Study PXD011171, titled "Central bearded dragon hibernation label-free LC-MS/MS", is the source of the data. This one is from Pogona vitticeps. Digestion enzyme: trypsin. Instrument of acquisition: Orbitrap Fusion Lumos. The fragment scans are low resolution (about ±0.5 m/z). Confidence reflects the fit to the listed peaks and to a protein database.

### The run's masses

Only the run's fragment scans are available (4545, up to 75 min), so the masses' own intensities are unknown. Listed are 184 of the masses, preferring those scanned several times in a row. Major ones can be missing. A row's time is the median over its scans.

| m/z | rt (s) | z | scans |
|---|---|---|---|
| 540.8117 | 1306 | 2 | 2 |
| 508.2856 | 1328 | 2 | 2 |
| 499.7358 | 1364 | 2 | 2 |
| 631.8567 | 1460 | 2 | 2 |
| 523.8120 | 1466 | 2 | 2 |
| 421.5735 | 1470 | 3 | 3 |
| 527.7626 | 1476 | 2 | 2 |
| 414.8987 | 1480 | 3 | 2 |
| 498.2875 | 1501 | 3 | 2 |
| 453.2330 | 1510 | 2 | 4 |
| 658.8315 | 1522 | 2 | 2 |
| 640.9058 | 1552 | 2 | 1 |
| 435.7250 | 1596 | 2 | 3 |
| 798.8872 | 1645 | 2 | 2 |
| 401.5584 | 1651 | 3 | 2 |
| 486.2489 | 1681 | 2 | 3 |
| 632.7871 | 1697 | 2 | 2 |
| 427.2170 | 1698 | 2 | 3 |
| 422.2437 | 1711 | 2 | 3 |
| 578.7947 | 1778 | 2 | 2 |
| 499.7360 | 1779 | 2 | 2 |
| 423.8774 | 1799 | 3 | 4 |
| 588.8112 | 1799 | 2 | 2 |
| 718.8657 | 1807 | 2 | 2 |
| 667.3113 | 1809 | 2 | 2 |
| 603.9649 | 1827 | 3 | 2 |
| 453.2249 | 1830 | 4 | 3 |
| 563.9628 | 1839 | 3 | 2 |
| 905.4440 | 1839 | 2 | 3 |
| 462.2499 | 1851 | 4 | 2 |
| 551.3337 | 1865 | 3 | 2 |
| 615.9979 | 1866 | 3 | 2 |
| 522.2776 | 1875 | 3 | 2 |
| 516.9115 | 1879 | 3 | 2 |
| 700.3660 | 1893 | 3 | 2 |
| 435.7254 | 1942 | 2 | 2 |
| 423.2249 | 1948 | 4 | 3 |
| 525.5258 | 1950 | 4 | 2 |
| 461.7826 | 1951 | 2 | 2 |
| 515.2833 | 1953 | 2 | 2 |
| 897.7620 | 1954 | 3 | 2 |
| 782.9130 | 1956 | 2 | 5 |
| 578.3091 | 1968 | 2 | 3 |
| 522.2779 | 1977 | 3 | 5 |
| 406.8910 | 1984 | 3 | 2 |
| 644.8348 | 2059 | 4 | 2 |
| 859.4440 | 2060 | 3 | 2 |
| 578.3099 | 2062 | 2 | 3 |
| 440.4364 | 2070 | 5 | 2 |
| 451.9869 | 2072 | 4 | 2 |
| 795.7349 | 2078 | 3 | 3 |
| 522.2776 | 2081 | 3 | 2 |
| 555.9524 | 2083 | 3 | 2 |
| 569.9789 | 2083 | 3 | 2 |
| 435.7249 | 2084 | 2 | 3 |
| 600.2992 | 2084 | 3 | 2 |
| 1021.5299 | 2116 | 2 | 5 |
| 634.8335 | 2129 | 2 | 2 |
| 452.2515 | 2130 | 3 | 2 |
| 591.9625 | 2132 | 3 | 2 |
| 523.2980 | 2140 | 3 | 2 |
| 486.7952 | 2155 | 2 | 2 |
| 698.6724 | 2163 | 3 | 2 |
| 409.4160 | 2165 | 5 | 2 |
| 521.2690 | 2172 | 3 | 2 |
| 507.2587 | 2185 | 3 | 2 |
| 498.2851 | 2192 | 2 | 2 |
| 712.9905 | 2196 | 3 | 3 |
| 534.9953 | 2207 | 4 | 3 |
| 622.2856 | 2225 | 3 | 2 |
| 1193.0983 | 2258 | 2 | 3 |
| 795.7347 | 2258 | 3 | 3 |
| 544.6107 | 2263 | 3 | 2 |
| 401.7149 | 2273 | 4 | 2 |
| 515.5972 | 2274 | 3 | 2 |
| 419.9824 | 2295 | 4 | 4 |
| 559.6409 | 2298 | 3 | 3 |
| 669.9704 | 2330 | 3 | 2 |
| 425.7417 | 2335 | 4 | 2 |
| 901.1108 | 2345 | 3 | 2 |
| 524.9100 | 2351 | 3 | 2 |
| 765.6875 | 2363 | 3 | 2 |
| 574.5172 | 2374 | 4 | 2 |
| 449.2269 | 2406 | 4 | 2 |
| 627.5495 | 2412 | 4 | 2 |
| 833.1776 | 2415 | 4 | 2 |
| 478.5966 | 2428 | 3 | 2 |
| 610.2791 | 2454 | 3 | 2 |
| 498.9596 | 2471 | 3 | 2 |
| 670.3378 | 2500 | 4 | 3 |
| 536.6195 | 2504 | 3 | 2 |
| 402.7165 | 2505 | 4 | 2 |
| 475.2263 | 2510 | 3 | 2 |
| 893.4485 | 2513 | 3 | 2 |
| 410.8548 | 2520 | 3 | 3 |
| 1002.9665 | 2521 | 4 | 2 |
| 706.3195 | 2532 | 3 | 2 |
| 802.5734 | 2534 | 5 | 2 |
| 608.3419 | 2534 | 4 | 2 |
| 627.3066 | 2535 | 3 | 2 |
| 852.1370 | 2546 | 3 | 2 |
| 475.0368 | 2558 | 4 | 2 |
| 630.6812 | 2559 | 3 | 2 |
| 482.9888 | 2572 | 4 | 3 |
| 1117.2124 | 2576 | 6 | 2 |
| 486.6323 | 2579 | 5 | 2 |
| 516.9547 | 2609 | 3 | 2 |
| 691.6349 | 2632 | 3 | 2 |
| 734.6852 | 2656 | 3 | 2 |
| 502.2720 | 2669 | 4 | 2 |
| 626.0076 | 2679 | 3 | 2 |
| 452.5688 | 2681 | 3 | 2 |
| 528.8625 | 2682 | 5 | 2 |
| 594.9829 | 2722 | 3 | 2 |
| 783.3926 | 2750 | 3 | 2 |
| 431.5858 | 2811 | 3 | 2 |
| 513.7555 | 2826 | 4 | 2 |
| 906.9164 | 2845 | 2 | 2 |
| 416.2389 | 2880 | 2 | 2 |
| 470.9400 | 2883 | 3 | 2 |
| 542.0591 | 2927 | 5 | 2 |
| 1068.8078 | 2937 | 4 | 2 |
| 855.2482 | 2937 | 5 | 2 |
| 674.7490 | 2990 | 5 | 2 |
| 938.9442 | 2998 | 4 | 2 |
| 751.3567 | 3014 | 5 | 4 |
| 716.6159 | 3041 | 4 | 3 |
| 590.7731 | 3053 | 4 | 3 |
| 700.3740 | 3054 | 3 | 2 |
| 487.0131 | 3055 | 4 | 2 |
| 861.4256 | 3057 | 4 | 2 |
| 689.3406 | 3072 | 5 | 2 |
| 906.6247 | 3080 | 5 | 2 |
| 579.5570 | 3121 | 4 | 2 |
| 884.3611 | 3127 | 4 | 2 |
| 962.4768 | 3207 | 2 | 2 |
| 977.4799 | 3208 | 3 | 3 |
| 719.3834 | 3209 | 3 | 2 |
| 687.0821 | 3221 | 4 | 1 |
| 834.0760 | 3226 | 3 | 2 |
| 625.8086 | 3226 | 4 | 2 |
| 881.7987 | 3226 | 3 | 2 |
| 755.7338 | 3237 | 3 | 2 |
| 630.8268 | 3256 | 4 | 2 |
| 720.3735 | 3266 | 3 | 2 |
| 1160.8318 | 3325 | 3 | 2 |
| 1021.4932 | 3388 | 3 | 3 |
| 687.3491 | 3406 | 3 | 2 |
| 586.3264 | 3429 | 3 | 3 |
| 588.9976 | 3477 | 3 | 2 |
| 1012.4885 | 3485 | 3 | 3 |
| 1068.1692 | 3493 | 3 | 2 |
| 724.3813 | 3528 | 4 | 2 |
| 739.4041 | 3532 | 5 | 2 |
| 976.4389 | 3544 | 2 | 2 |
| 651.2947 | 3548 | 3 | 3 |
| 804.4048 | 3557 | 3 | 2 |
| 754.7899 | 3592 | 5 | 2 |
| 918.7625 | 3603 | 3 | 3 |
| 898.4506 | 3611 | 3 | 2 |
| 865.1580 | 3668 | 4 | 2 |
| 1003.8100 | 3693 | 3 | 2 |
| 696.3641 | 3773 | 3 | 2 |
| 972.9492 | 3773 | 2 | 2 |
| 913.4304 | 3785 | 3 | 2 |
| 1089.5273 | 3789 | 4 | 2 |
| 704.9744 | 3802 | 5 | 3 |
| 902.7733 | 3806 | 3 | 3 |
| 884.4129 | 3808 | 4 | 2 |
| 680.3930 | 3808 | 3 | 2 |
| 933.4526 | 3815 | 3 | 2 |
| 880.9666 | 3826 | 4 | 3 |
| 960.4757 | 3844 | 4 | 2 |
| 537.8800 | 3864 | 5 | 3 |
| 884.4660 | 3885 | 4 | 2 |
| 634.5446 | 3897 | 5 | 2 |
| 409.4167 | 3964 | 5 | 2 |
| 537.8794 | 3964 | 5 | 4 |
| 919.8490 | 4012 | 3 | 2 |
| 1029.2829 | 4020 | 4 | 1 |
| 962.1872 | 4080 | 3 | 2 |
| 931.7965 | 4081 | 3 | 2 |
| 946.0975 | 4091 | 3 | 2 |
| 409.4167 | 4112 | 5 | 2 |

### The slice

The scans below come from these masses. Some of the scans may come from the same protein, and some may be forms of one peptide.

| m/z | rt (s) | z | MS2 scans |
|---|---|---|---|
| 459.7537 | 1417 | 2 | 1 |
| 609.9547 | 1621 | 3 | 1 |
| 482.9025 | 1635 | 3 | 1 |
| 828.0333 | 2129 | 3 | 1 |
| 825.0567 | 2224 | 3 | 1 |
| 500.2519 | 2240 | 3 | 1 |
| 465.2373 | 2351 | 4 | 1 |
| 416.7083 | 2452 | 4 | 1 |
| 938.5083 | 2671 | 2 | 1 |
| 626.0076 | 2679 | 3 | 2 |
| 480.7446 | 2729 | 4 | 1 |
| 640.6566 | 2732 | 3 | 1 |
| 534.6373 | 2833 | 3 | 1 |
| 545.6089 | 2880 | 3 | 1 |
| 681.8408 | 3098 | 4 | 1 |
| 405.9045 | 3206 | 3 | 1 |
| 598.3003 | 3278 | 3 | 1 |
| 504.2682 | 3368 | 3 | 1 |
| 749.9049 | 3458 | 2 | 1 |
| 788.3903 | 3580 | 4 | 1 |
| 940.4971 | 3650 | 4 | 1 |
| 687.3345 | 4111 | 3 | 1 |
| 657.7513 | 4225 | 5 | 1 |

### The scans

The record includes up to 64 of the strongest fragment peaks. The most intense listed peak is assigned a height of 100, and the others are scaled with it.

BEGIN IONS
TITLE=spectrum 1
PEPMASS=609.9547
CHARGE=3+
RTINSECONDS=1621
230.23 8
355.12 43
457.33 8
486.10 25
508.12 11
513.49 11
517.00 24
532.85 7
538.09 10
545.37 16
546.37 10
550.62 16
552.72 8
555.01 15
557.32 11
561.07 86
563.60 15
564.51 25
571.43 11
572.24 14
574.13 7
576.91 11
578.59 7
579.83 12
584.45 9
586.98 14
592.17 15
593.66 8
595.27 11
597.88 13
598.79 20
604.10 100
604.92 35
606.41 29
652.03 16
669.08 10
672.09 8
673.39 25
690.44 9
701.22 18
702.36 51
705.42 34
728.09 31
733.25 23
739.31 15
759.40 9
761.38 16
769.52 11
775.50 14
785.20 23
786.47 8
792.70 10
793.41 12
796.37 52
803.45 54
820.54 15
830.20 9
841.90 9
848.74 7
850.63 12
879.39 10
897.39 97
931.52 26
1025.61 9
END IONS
Top candidate: RLSESETKTGSNC(cam)SSGK (99%)
Peak annotations: {"b8-H2O 2+": 457.33, "y10 2+ or b14 3+": 513.49, "b9 2+": 517.00, "b10 2+ or a5": 545.37, "b11-H2O 2+": 579.83, "parent-H2O 3+": 604.10, "y13 2+": 672.09, "b6": 702.36, "y7": 739.31, "b14 2+": 769.52, "y8": 796.37, "b7": 803.45, "y9": 897.39, "b8": 931.52, "y10": 1025.61}

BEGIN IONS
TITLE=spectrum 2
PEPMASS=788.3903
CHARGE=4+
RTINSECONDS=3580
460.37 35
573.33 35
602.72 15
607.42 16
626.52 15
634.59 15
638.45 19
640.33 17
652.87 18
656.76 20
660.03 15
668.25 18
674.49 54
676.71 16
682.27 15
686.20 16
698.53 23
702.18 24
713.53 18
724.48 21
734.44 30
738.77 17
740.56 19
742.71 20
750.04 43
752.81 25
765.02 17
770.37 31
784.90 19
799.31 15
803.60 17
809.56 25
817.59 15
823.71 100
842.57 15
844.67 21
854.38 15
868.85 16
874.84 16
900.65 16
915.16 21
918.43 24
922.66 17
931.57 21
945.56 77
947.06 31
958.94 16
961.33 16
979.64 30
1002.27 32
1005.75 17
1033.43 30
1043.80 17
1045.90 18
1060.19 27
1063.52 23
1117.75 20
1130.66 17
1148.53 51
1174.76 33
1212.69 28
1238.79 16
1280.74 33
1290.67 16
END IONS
Top candidate: MSSQPKERPESLQFPFLDDDETIATIR (90%)
Peak annotations: {"y4": 460.37, "y5": 573.33, "y6": 674.49, "b13 2+": 750.04, "b7-H2O": 770.37, "b14 2+": 823.71, "y8": 918.43, "b16 2+": 945.56, "b17 2+": 1002.27, "y9": 1033.43, "y10": 1148.53, "b20 2+": 1174.76, "b22-H2O 2+": 1280.74}

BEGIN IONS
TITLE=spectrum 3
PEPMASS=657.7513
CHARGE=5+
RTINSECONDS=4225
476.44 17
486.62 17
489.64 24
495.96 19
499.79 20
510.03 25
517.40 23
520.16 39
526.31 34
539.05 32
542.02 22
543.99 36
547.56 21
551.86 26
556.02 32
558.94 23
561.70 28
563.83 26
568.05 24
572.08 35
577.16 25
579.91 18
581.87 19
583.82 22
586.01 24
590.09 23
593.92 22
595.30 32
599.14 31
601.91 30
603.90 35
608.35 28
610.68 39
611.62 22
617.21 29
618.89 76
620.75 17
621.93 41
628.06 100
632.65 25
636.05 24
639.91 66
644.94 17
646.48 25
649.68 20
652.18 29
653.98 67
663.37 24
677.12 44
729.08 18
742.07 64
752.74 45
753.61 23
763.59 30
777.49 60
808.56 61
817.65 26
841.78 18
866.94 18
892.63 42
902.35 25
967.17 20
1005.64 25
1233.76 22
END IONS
Top candidate: GSRAHVTLGC(cam)ASGVEAVQTGIDLLEFVKLEK (99%)
Peak annotations: {"y4": 517.40, "b10 2+": 520.16, "b11 2+": 556.02, "y16 3+": 601.91, "b6": 608.35, "b13 2+ or b19 3+": 628.06, "y17 3+": 644.94, "b15 2+": 742.07, "y6": 763.59, "b16 2+": 777.49, "y15 2+": 866.94, "y7": 892.63, "y16 2+": 902.35, "y8": 1005.64, "y10": 1233.76}

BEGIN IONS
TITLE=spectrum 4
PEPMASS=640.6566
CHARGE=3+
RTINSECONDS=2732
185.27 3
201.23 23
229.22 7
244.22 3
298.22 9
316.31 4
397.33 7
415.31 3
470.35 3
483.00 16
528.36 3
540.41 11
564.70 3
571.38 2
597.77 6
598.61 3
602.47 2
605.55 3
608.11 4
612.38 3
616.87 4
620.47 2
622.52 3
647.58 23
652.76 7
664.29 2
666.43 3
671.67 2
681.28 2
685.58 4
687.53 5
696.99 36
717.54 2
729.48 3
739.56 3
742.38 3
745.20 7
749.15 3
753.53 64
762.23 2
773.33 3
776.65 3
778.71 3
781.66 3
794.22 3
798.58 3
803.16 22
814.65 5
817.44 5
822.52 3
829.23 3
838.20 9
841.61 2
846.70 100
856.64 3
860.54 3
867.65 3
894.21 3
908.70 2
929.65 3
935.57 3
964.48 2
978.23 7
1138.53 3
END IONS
Top candidate: DISVLVVDDTHHERER (99%)
Peak annotations: {"a2": 201.23, "b2": 229.22, "b3-H2O": 298.22, "b3": 316.31, "b4": 415.31, "y7 2+": 483.00, "b5": 528.36, "y8 2+": 540.41, "y4-H2O": 571.38, "y10 2+": 647.58, "b12 2+": 666.43, "y11 2+": 696.99, "y12 2+": 753.53, "y13 2+": 803.16, "b8": 841.61, "y14 2+": 846.70, "y7": 964.48}

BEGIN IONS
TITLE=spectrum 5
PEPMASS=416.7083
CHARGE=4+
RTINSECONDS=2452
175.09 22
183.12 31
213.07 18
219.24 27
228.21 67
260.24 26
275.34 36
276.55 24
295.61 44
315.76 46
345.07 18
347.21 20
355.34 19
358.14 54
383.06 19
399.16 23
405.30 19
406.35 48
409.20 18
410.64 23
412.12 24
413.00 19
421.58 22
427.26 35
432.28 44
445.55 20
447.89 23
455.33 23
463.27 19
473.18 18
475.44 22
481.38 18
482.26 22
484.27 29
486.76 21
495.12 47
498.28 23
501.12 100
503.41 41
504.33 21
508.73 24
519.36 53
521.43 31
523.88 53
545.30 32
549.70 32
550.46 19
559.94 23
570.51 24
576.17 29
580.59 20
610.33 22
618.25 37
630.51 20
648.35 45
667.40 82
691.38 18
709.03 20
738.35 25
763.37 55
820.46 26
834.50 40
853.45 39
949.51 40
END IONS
Top candidate: YGSRGPPDADELMKK (99%)
Peak annotations: {"y4 2+": 260.24, "y2": 275.34, "b7 2+": 358.14, "y3": 406.35, "y8 2+": 475.44, "y13 3+": 482.26, "b10 2+": 508.73, "y4": 519.36, "b5": 521.43, "y9 2+": 523.88, "b6": 618.25, "y5": 648.35, "y6": 763.37, "y7": 834.50, "y8": 949.51}

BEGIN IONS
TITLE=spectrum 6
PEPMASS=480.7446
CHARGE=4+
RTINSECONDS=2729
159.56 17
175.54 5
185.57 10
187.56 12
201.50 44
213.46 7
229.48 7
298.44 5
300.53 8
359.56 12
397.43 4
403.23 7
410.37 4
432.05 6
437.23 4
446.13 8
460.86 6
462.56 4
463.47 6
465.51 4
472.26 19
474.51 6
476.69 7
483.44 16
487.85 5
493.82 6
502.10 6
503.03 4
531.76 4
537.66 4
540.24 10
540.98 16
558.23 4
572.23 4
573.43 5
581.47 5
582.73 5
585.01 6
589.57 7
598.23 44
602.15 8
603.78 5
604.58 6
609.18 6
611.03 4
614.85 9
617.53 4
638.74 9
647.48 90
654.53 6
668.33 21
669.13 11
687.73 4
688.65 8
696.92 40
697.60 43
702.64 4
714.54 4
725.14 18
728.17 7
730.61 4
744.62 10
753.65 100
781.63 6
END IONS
Same neutral mass as scan 4, in a different charge state and at about the same time. Shared peaks include scan 4's y8 2+, y10 2+, y11 2+ and y12 2+.
Top candidate: DISVLVVDDTHHERER (99%)
Peak annotations: {"y8 2+": 540.24, "y9 2+ or b11 2+": 598.23, "y10-NH3 2+ or y10-H2O 2+": 638.74, "y10 2+": 647.48, "y11 2+": 696.92, "y12-H2O 2+": 744.62, "y12 2+": 753.65}

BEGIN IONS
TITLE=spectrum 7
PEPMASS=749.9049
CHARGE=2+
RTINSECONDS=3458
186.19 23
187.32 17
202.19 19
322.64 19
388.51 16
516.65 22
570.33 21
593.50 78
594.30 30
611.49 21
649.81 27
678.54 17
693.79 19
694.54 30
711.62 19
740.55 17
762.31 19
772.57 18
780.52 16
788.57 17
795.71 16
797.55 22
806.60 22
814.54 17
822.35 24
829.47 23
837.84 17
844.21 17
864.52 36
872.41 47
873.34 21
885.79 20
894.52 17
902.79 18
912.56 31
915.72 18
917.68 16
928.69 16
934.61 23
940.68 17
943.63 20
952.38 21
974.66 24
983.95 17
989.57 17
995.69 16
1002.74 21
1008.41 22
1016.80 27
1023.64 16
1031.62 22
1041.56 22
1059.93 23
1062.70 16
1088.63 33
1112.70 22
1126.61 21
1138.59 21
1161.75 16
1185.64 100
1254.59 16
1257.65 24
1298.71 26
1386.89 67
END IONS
Top candidate: SLLPGPQQLQDFR (99%)
Peak annotations: {"y10 2+": 593.50, "y5": 678.54, "y6": 806.60, "b9-NH3": 917.68, "b9 or y7": 934.61, "y8": 1031.62, "b10": 1062.70, "y9": 1088.63, "y10": 1185.64, "y11": 1298.71}

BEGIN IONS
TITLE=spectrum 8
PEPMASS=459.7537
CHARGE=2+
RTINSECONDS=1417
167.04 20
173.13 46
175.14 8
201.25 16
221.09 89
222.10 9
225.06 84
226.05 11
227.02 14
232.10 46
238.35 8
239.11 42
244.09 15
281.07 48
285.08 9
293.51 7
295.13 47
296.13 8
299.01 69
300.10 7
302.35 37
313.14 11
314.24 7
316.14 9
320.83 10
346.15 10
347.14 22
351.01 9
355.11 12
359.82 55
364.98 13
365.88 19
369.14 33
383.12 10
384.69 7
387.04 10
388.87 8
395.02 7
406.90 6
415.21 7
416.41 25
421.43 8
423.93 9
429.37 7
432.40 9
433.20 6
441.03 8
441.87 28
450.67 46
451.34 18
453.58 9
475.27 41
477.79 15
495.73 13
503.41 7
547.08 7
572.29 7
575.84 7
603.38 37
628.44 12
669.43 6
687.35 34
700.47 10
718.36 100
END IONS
Top candidate: SLDKKDGR (99%)
Peak annotations: {"a2": 173.13, "y1": 175.14, "b2": 201.25, "y2": 232.10, "y4 2+": 238.35, "y5 2+": 302.35, "b3": 316.14, "y3": 347.14, "y6 2+": 359.82, "y7 2+": 416.41, "parent-H2O 2+": 450.67, "y4": 475.27, "b5": 572.29, "y5": 603.38, "b6-H2O": 669.43, "b6": 687.35, "y6": 718.36}

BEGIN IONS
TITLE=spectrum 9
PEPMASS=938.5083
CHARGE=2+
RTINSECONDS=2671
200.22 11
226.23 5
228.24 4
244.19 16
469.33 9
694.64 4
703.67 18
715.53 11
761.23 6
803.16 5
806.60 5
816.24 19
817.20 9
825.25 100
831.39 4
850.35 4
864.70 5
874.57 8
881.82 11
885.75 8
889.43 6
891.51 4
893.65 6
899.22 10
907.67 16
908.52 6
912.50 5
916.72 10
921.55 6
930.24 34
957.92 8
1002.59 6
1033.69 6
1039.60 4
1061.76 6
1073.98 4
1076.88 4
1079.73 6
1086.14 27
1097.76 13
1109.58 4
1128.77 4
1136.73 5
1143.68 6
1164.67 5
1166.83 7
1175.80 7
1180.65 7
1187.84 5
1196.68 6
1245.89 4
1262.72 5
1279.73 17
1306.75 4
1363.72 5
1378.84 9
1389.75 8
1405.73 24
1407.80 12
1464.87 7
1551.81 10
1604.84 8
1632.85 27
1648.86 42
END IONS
Top candidate: NLPSGKNYLRYTPQPK (99%)
Peak annotations: {"a2": 200.22, "y2-H2O": 226.23, "b2": 228.24, "y2": 244.19, "y4 or b5": 469.33, "y14 2+": 825.25, "b8": 874.57, "y15 2+": 881.82, "y7": 889.43, "y8": 1002.59, "b10": 1143.68, "y10-NH3": 1262.72, "y10": 1279.73, "b11": 1306.75, "b12-H2O or y11-H2O": 1389.75, "y11 or b12": 1407.80, "y12": 1464.87, "y13": 1551.81, "a14": 1604.84, "b14": 1632.85, "y14": 1648.86}

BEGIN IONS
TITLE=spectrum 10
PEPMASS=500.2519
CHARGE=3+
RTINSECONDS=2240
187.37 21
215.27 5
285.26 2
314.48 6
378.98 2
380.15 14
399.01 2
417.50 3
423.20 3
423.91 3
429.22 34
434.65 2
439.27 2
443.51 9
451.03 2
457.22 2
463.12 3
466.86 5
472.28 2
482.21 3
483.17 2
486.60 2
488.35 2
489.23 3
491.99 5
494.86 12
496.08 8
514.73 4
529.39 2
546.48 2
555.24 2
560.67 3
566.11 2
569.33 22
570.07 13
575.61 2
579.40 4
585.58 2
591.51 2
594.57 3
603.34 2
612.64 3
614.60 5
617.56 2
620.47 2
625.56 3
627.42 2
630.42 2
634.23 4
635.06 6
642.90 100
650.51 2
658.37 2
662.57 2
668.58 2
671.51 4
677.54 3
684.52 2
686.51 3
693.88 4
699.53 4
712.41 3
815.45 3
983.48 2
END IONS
Top candidate: TIFHDEEQRAPR (99%)
Peak annotations: {"a2": 187.37, "b2": 215.27, "y6 2+": 378.98, "y9 3+": 380.15, "y10 3+": 429.22, "y7 2+": 443.51, "y9 2+": 569.33, "y5": 627.42, "y10 2+": 642.90, "y11 2+": 699.53}

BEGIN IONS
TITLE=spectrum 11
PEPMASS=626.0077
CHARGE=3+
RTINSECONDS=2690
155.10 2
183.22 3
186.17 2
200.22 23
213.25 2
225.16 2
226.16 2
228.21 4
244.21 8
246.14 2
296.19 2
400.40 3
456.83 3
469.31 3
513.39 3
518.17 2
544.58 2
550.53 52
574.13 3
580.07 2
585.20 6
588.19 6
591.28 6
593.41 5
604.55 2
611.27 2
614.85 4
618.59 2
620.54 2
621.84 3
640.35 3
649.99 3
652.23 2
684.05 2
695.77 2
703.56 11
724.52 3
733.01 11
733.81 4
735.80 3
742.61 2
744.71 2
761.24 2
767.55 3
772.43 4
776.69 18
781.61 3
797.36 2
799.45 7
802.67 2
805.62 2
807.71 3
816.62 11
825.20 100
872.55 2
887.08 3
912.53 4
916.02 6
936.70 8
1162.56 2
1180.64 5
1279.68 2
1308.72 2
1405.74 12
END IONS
The same neutral mass as scan 9, at another charge and at about the same time. The peaks in common include scan 9's b2, y2, y10 and y14 2+.
Top candidate: NLPSGKNYLRYTPQPK (90%)
Peak annotations: {"a2": 200.22, "b2": 228.21, "y2": 244.21, "y13 3+": 518.17, "y14 3+": 550.53, "y15 3+": 588.19, "y10 2+": 640.35, "y12 2+": 733.01, "y13-H2O 2+": 767.55, "y13 2+": 776.69, "y14 2+": 825.20, "y10": 1279.68}

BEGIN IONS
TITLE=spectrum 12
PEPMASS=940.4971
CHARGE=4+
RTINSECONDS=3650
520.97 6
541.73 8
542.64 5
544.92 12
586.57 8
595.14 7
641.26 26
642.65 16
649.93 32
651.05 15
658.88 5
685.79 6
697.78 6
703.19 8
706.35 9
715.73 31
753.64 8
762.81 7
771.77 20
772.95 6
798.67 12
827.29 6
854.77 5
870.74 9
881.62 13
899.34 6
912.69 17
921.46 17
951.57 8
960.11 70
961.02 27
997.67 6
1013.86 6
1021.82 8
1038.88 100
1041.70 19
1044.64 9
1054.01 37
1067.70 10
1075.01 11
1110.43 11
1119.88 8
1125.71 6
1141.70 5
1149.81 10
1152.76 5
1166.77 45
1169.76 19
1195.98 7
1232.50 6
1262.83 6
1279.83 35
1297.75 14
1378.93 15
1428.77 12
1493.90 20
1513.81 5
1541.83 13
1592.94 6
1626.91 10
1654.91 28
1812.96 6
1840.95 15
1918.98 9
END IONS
Top candidate: TAGARVELNEQQMLLWPNDVDVLQPAVNLPKGSR (99%)
Peak annotations: {"b8": 798.67, "y16 2+": 854.77, "y8": 870.74, "b9": 912.69, "y18 2+": 960.11, "y10": 1038.88, "b10": 1041.70, "a11": 1141.70, "y11-NH3": 1149.81, "b11-NH3": 1152.76, "y11": 1166.77, "b11": 1169.76, "y12-NH3": 1262.83, "y12": 1279.83, "b12": 1297.75, "y13": 1378.93, "b13": 1428.77, "y14": 1493.90, "a14": 1513.81, "b14": 1541.83, "y15": 1592.94, "a15": 1626.91, "b15": 1654.91, "a16": 1812.96, "b16": 1840.95, "y18": 1918.98}

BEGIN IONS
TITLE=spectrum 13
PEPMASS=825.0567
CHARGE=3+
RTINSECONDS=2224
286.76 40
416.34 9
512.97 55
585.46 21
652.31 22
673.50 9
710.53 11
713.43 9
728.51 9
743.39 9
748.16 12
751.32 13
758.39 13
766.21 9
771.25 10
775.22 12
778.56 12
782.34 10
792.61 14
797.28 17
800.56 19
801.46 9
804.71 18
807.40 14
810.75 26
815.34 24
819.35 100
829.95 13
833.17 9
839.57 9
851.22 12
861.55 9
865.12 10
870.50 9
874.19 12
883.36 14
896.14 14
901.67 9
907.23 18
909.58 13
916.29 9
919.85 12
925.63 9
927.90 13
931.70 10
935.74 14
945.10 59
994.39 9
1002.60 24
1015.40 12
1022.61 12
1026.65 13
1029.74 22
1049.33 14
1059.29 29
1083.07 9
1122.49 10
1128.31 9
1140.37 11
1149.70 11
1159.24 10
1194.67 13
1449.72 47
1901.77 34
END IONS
Top candidate: LSRLDAASSSTGTSDSYSDRPSGR (99%)
Peak annotations: {"y5 2+": 286.76, "y4": 416.34, "y9 2+": 512.97, "b5": 585.46, "y14 2+": 743.39, "b22 3+": 748.16, "parent-H2O 3+": 819.35, "y17-H2O 2+": 865.12, "y17 2+": 874.19, "b9-H2O": 883.36, "b9": 901.67, "y18 2+": 909.58, "y19 2+": 945.10, "y20 2+": 1002.60, "b20 2+": 1029.74, "y21 2+": 1059.29, "y10-NH3": 1122.49, "b15": 1449.72, "b19": 1901.77}

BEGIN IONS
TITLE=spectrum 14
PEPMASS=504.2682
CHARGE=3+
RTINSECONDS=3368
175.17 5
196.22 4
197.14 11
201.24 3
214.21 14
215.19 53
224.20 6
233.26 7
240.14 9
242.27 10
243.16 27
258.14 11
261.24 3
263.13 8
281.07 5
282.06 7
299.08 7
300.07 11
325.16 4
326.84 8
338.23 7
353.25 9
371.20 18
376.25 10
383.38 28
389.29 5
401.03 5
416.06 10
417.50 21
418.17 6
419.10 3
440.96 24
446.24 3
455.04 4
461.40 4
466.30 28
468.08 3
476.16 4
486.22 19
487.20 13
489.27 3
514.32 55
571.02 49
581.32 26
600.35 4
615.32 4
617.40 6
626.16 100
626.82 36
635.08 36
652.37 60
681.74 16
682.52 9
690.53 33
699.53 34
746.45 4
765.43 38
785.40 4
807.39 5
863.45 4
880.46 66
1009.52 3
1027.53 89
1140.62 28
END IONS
Top candidate: LEQLFDIADKYR (99%)
Peak annotations: {"y1": 175.17, "a2": 215.19, "b2": 243.16, "y5 2+": 326.84, "y2": 338.23, "b3-H2O": 353.25, "b3": 371.20, "y6 2+": 383.38, "y7 2+": 440.96, "y3": 466.30, "y8 2+": 514.32, "y9 2+": 571.02, "y4": 581.32, "y10 2+": 635.08, "y5": 652.37, "y11-H2O 2+": 690.53, "y11 2+": 699.53, "b6": 746.45, "y6": 765.43, "y7-NH3": 863.45, "y7": 880.46, "y8-H2O": 1009.52, "y8": 1027.53, "y9": 1140.62}

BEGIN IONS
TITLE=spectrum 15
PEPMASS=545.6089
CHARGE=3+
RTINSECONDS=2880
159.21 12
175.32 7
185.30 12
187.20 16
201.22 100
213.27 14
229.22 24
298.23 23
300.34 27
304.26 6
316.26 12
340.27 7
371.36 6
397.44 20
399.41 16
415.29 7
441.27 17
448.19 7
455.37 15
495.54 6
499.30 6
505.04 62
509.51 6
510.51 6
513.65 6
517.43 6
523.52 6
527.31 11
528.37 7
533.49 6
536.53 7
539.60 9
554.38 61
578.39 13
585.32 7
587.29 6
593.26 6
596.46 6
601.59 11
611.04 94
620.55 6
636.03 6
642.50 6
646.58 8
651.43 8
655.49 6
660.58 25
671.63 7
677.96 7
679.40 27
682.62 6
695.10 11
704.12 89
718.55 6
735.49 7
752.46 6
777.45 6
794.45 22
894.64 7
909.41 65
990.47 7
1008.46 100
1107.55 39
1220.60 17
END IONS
Relative to scan 4, the neutral mass is about 285.14 Da lighter. The peaks in common include that scan's b2, b3, b4 and b5. Shifted by that mass, divided by the ion's charge: scan 4's y7 to 679.40 (y5 here), y7 2+ to 340.27 (y5 2+ here), y10 2+ to 505.04 (y8 2+ here), y11 2+ to 554.38 (y9 2+ here), y12 2+ to 611.04 (y10 2+ here).
Top candidate: DISVLVVDDTHHER (99%)
Peak annotations: {"y1": 175.32, "a2": 201.22, "b2": 229.22, "b3-H2O": 298.23, "y2": 304.26, "b3": 316.26, "y5 2+": 340.27, "b4": 415.29, "y3": 441.27, "y7 2+": 455.37, "y8 2+": 505.04, "b5": 528.37, "parent-H2O 3+": 539.60, "y9 2+": 554.38, "y4": 578.39, "y10 2+": 611.04, "y11-H2O 2+": 651.43, "y11 2+": 660.58, "y5": 679.40, "y12-H2O 2+": 695.10, "y12 2+": 704.12, "y6-NH3": 777.45, "y6": 794.45, "y7": 909.41, "y8-H2O": 990.47, "y8": 1008.46, "y9": 1107.55, "y10": 1220.60}

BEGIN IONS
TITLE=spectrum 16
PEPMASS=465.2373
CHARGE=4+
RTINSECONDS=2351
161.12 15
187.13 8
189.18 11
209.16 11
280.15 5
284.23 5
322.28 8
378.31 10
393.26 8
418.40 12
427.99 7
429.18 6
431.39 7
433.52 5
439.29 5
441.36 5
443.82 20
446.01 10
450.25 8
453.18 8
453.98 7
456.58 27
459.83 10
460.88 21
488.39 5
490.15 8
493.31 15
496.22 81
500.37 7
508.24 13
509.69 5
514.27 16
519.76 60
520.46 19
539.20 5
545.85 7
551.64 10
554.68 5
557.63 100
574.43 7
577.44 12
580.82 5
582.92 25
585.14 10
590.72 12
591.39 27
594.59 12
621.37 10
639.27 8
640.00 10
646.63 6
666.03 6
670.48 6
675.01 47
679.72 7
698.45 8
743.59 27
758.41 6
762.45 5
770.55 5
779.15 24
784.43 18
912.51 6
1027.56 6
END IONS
Top candidate: STLAHAIHDKYKDAC(cam)K (99%)
Peak annotations: {"a2": 161.12, "b2": 189.18, "b3-H2O": 284.23, "y3": 378.31, "parent-H2O 4+": 460.88, "y4": 493.31, "y12 3+": 496.22, "y8 2+": 514.27, "y13 3+": 519.76, "y14 3+": 557.63, "y9 2+": 582.92, "y15 3+": 591.39, "y5": 621.37, "y11-H2O 2+": 666.03, "y11 2+": 675.01, "y12 2+": 743.59, "y13 2+": 779.15, "y6": 784.43, "y7": 912.51, "y8": 1027.56}

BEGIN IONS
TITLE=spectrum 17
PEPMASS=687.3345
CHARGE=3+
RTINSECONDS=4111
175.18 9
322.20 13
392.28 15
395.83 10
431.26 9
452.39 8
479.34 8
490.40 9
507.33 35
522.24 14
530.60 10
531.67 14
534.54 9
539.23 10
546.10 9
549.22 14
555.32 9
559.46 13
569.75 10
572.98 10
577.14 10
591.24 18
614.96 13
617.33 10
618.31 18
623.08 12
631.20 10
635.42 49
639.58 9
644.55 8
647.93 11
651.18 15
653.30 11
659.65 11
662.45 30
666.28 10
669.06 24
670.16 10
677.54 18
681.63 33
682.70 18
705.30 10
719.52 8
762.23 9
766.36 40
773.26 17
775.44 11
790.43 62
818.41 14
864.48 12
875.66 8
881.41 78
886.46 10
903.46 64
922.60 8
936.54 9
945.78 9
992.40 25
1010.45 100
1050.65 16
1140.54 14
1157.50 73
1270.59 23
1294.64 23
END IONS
Top candidate: IKADYAQLFEDMQNAFR (99%)
Peak annotations: {"y1": 175.18, "y2": 322.20, "b7 2+": 395.83, "b8 2+": 452.39, "y4": 507.33, "b5": 591.24, "y5-H2O": 617.33, "y5-NH3": 618.31, "y5": 635.42, "b11 2+": 647.93, "b6": 662.45, "parent-H2O 3+": 681.63, "y6": 766.36, "b7": 790.43, "y7": 881.41, "b8": 903.46, "y8-H2O": 992.40, "y8": 1010.45, "b9": 1050.65, "y9": 1157.50, "y10": 1270.59, "b11": 1294.64}

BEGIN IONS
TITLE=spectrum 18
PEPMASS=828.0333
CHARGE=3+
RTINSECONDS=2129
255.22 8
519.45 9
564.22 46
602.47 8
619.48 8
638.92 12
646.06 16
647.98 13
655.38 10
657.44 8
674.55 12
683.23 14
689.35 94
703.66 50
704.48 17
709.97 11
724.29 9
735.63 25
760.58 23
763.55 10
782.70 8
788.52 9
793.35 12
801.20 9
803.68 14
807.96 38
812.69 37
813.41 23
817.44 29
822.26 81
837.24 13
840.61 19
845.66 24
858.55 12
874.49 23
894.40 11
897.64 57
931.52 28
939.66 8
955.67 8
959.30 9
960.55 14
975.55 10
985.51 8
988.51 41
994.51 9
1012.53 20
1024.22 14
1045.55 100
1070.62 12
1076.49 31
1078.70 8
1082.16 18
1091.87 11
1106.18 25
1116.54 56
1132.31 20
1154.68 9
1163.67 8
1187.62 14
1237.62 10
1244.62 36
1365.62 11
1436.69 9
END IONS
Top candidate: SNTDEMDSRVRDTGNDSASTAPR (99%)
Peak annotations: {"y2-NH3": 255.22, "y16 3+": 564.22, "y13 2+": 674.55, "y7": 689.35, "b12 2+": 703.66, "y14 2+": 724.29, "b14 2+": 782.70, "b7": 793.35, "parent-H2O 3+": 822.26, "y16 2+": 845.66, "b16 2+": 897.64, "y10": 975.55, "b20 2+": 1070.62, "y11": 1076.49, "b21 2+": 1106.18, "b22 2+": 1154.68}

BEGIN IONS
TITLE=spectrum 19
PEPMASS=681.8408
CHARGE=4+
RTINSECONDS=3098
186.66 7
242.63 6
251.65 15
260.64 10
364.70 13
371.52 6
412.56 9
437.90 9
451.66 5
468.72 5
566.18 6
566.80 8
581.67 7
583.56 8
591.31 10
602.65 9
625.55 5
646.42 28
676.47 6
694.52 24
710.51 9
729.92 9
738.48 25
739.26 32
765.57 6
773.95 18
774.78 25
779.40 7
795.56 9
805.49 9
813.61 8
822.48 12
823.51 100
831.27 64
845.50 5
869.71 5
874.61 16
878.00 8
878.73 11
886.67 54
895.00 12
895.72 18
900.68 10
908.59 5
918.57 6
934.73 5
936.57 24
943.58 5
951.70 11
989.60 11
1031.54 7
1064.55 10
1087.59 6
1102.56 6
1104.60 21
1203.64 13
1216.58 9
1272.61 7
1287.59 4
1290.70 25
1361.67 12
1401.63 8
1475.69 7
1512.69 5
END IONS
Top candidate: IHISDQELQNANASVDDSRLEELK (99%)
Peak annotations: {"b7 2+": 412.56, "y7 2+": 437.90, "b8 2+": 468.72, "y10 2+": 602.65, "b11 2+": 625.55, "b6-H2O": 676.47, "b6": 694.52, "y13 2+": 738.48, "y14 2+": 773.95, "a7": 795.56, "b7-H2O": 805.49, "b7": 823.51, "y15 2+": 831.27, "y7": 874.61, "y16 2+": 895.00, "a8": 908.59, "b8-H2O": 918.57, "b8": 936.57, "y17 2+": 951.70, "y8": 989.60, "b9": 1064.55, "y9-NH3": 1087.59, "y9": 1104.60, "y10": 1203.64, "y11": 1290.70, "y12": 1361.67, "y13": 1475.69}

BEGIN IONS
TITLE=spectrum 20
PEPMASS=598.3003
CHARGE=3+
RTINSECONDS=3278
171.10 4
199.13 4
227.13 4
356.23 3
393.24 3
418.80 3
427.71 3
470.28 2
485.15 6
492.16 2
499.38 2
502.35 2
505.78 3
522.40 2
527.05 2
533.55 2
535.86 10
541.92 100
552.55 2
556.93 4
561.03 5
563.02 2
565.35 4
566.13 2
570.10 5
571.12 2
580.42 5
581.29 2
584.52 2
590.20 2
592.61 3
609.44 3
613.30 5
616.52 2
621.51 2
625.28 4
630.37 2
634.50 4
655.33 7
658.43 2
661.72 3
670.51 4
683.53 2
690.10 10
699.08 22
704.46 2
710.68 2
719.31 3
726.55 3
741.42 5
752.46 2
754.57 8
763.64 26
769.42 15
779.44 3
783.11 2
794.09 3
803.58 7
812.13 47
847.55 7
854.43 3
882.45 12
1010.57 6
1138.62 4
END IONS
Top candidate: VAPEEEQKLNDFFAR (99%)
Peak annotations: {"b2": 171.10, "y3": 393.24, "y8 2+": 505.78, "y13-H2O 3+": 535.86, "y13 3+": 541.92, "y10 2+": 634.50, "y11-H2O 2+": 690.10, "y11 2+": 699.08, "y12-H2O 2+": 754.57, "y12 2+": 763.64, "y6": 769.42, "y13 2+": 812.13, "y14 2+": 847.55, "y7": 882.45, "y8": 1010.57}

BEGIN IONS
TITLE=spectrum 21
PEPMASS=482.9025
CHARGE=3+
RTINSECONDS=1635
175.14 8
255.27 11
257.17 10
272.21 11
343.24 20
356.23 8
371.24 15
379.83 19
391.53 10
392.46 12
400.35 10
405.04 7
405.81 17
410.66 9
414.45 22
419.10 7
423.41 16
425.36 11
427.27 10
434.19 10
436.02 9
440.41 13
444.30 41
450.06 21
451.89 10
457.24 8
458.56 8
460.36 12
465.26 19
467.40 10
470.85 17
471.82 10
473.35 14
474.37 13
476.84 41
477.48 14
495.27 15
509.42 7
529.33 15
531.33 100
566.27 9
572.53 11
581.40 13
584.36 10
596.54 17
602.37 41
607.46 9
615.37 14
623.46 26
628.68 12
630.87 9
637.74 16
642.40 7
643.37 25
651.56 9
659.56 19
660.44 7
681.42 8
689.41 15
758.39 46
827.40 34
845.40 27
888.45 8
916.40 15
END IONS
Top candidate: VRDTGNDSASTAPR (99%)
Peak annotations: {"y1": 175.14, "y2": 272.21, "y3": 343.24, "b3": 371.24, "b7 2+": 379.83, "b8 2+": 423.41, "y4-NH3": 427.27, "y4": 444.30, "b9 2+": 458.56, "parent-H2O 3+": 476.84, "b5": 529.33, "y5": 531.33, "y6-H2O": 584.36, "y12 2+": 596.54, "y6": 602.37, "a6": 615.37, "b6": 643.37, "y7": 689.41, "b7": 758.39, "b8-H2O": 827.40, "b8": 845.40, "b9": 916.40}

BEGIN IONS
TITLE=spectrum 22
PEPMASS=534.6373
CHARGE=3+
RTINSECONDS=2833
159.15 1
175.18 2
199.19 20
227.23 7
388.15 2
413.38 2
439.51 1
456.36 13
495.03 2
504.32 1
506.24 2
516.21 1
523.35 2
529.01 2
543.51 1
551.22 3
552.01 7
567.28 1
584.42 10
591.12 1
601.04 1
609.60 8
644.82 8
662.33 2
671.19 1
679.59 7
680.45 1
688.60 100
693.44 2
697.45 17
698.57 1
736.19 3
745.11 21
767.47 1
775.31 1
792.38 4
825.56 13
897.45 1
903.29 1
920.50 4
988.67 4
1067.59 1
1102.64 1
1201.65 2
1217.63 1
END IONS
Top candidate: IISADNYKIQPAIR (99%)
Peak annotations: {"y1": 175.18, "a2": 199.19, "b2": 227.23, "y4": 456.36, "y8 2+": 495.03, "y9 2+": 552.01, "y5": 584.42, "y10 2+": 609.60, "y11 2+": 644.82, "y12 2+": 688.60, "y6": 697.45, "y6 M+1": 698.57, "y13-H2O 2+": 736.19, "y13 2+": 745.11, "y7": 825.56, "y8": 988.67, "y9": 1102.64}

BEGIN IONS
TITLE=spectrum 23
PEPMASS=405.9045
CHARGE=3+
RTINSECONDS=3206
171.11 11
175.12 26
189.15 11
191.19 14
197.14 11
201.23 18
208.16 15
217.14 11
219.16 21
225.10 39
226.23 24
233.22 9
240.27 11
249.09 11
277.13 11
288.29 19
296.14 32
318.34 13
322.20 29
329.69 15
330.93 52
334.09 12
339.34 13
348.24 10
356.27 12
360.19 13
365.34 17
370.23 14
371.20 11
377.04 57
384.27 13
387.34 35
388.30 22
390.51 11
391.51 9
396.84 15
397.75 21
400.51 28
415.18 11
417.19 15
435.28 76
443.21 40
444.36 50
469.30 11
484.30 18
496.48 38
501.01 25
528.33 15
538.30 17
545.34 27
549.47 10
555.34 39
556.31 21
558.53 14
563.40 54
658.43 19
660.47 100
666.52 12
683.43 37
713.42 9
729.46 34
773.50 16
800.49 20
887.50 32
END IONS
Top candidate: SHAFLPKIFR (99%)
Peak annotations: {"y1": 175.12, "a2": 197.14, "b2": 225.10, "b3": 296.14, "b6-H2O 2+": 318.34, "y2": 322.20, "y5 2+": 330.93, "y9 3+": 377.04, "y6 2+": 387.34, "a4": 415.18, "y3": 435.28, "b4": 443.21, "y8 2+": 496.48, "b5-H2O": 538.30, "y4-H2O": 545.34, "y4": 563.40, "y5": 660.47, "y6": 773.50}

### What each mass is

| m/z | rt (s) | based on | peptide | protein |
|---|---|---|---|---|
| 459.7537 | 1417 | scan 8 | SLDKKDGR | OXR1 |
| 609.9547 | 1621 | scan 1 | RLSESETKTGSNC(cam)SSGK | UBA1 |
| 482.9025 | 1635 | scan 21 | VRDTGNDSASTAPR | OXR1 |
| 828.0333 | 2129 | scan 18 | SNTDEMDSRVRDTGNDSASTAPR | OXR1 |
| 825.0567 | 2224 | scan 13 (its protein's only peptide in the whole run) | LSRLDAASSSTGTSDSYSDRPSGR | PPP1R12B (rests on one peptide) |
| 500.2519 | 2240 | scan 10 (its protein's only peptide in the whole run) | TIFHDEEQRAPR | AP3D1 (rests on one peptide) |
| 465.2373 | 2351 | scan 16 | STLAHAIHDKYKDAC(cam)K | CNP |
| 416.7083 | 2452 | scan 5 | YGSRGPPDADELMKK | G6PD |
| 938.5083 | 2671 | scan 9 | NLPSGKNYLRYTPQPK | PRDX6 |
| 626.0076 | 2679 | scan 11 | NLPSGKNYLRYTPQPK | PRDX6 |
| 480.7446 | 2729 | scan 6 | DISVLVVDDTHHERER | CNP |
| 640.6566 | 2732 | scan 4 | DISVLVVDDTHHERER | CNP |
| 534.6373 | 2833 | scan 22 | IISADNYKIQPAIR | CNP |
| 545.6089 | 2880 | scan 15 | DISVLVVDDTHHER | CNP |
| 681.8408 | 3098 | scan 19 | IHISDQELQNANASVDDSRLEELK | UBA1 |
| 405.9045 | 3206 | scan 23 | SHAFLPKIFR | CNP |
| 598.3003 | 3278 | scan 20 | VAPEEEQKLNDFFAR | G6PD |
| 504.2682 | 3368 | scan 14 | LEQLFDIADKYR | CNP |
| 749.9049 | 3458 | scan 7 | SLLPGPQQLQDFR | UBA1 |
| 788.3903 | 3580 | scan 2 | MSSQPKERPESLQFPFLDDDETIATIR | CNP |
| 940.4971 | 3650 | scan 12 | TAGARVELNEQQMLLWPNDVDVLQPAVNLPKGSR | CNP |
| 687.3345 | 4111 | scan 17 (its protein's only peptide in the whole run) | IKADYAQLFEDMQNAFR | ATP6V1A (rests on one peptide) |
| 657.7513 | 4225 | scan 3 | GSRAHVTLGC(cam)ASGVEAVQTGIDLLEFVKLEK | CNP |

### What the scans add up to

- Scans 1, 7 and 19: 3 peptides of E1 ubiquitin-activating enzyme (UBA1, A0A6J0U4P9). These scans cover residues 11-27 and 808-844 of its 1059 residues.
- Scans 2, 3, 4, 6, 12, 14, 15, 16, 22 and 23: 9 peptides of 2',3'-cyclic-nucleotide 3'-phosphodiesterase (CNP, A0A6J0V362). These scans cover residues 51-60, 62-88, 105-134, 155-182 and 337-398 of its 464 residues.
- Scans 5 and 20: 2 peptides of Glucose-6-phosphate 1-dehydrogenase (G6PD, A0ABM5FQB2). These scans cover residues 125-139 and 519-533 of its 550 residues.
- Scans 8, 18 and 21: 3 peptides of Oxidation resistance protein 1 (OXR1, A0ABM5GCJ1). These scans cover residues 94-101 and 323-345 of its 871 residues.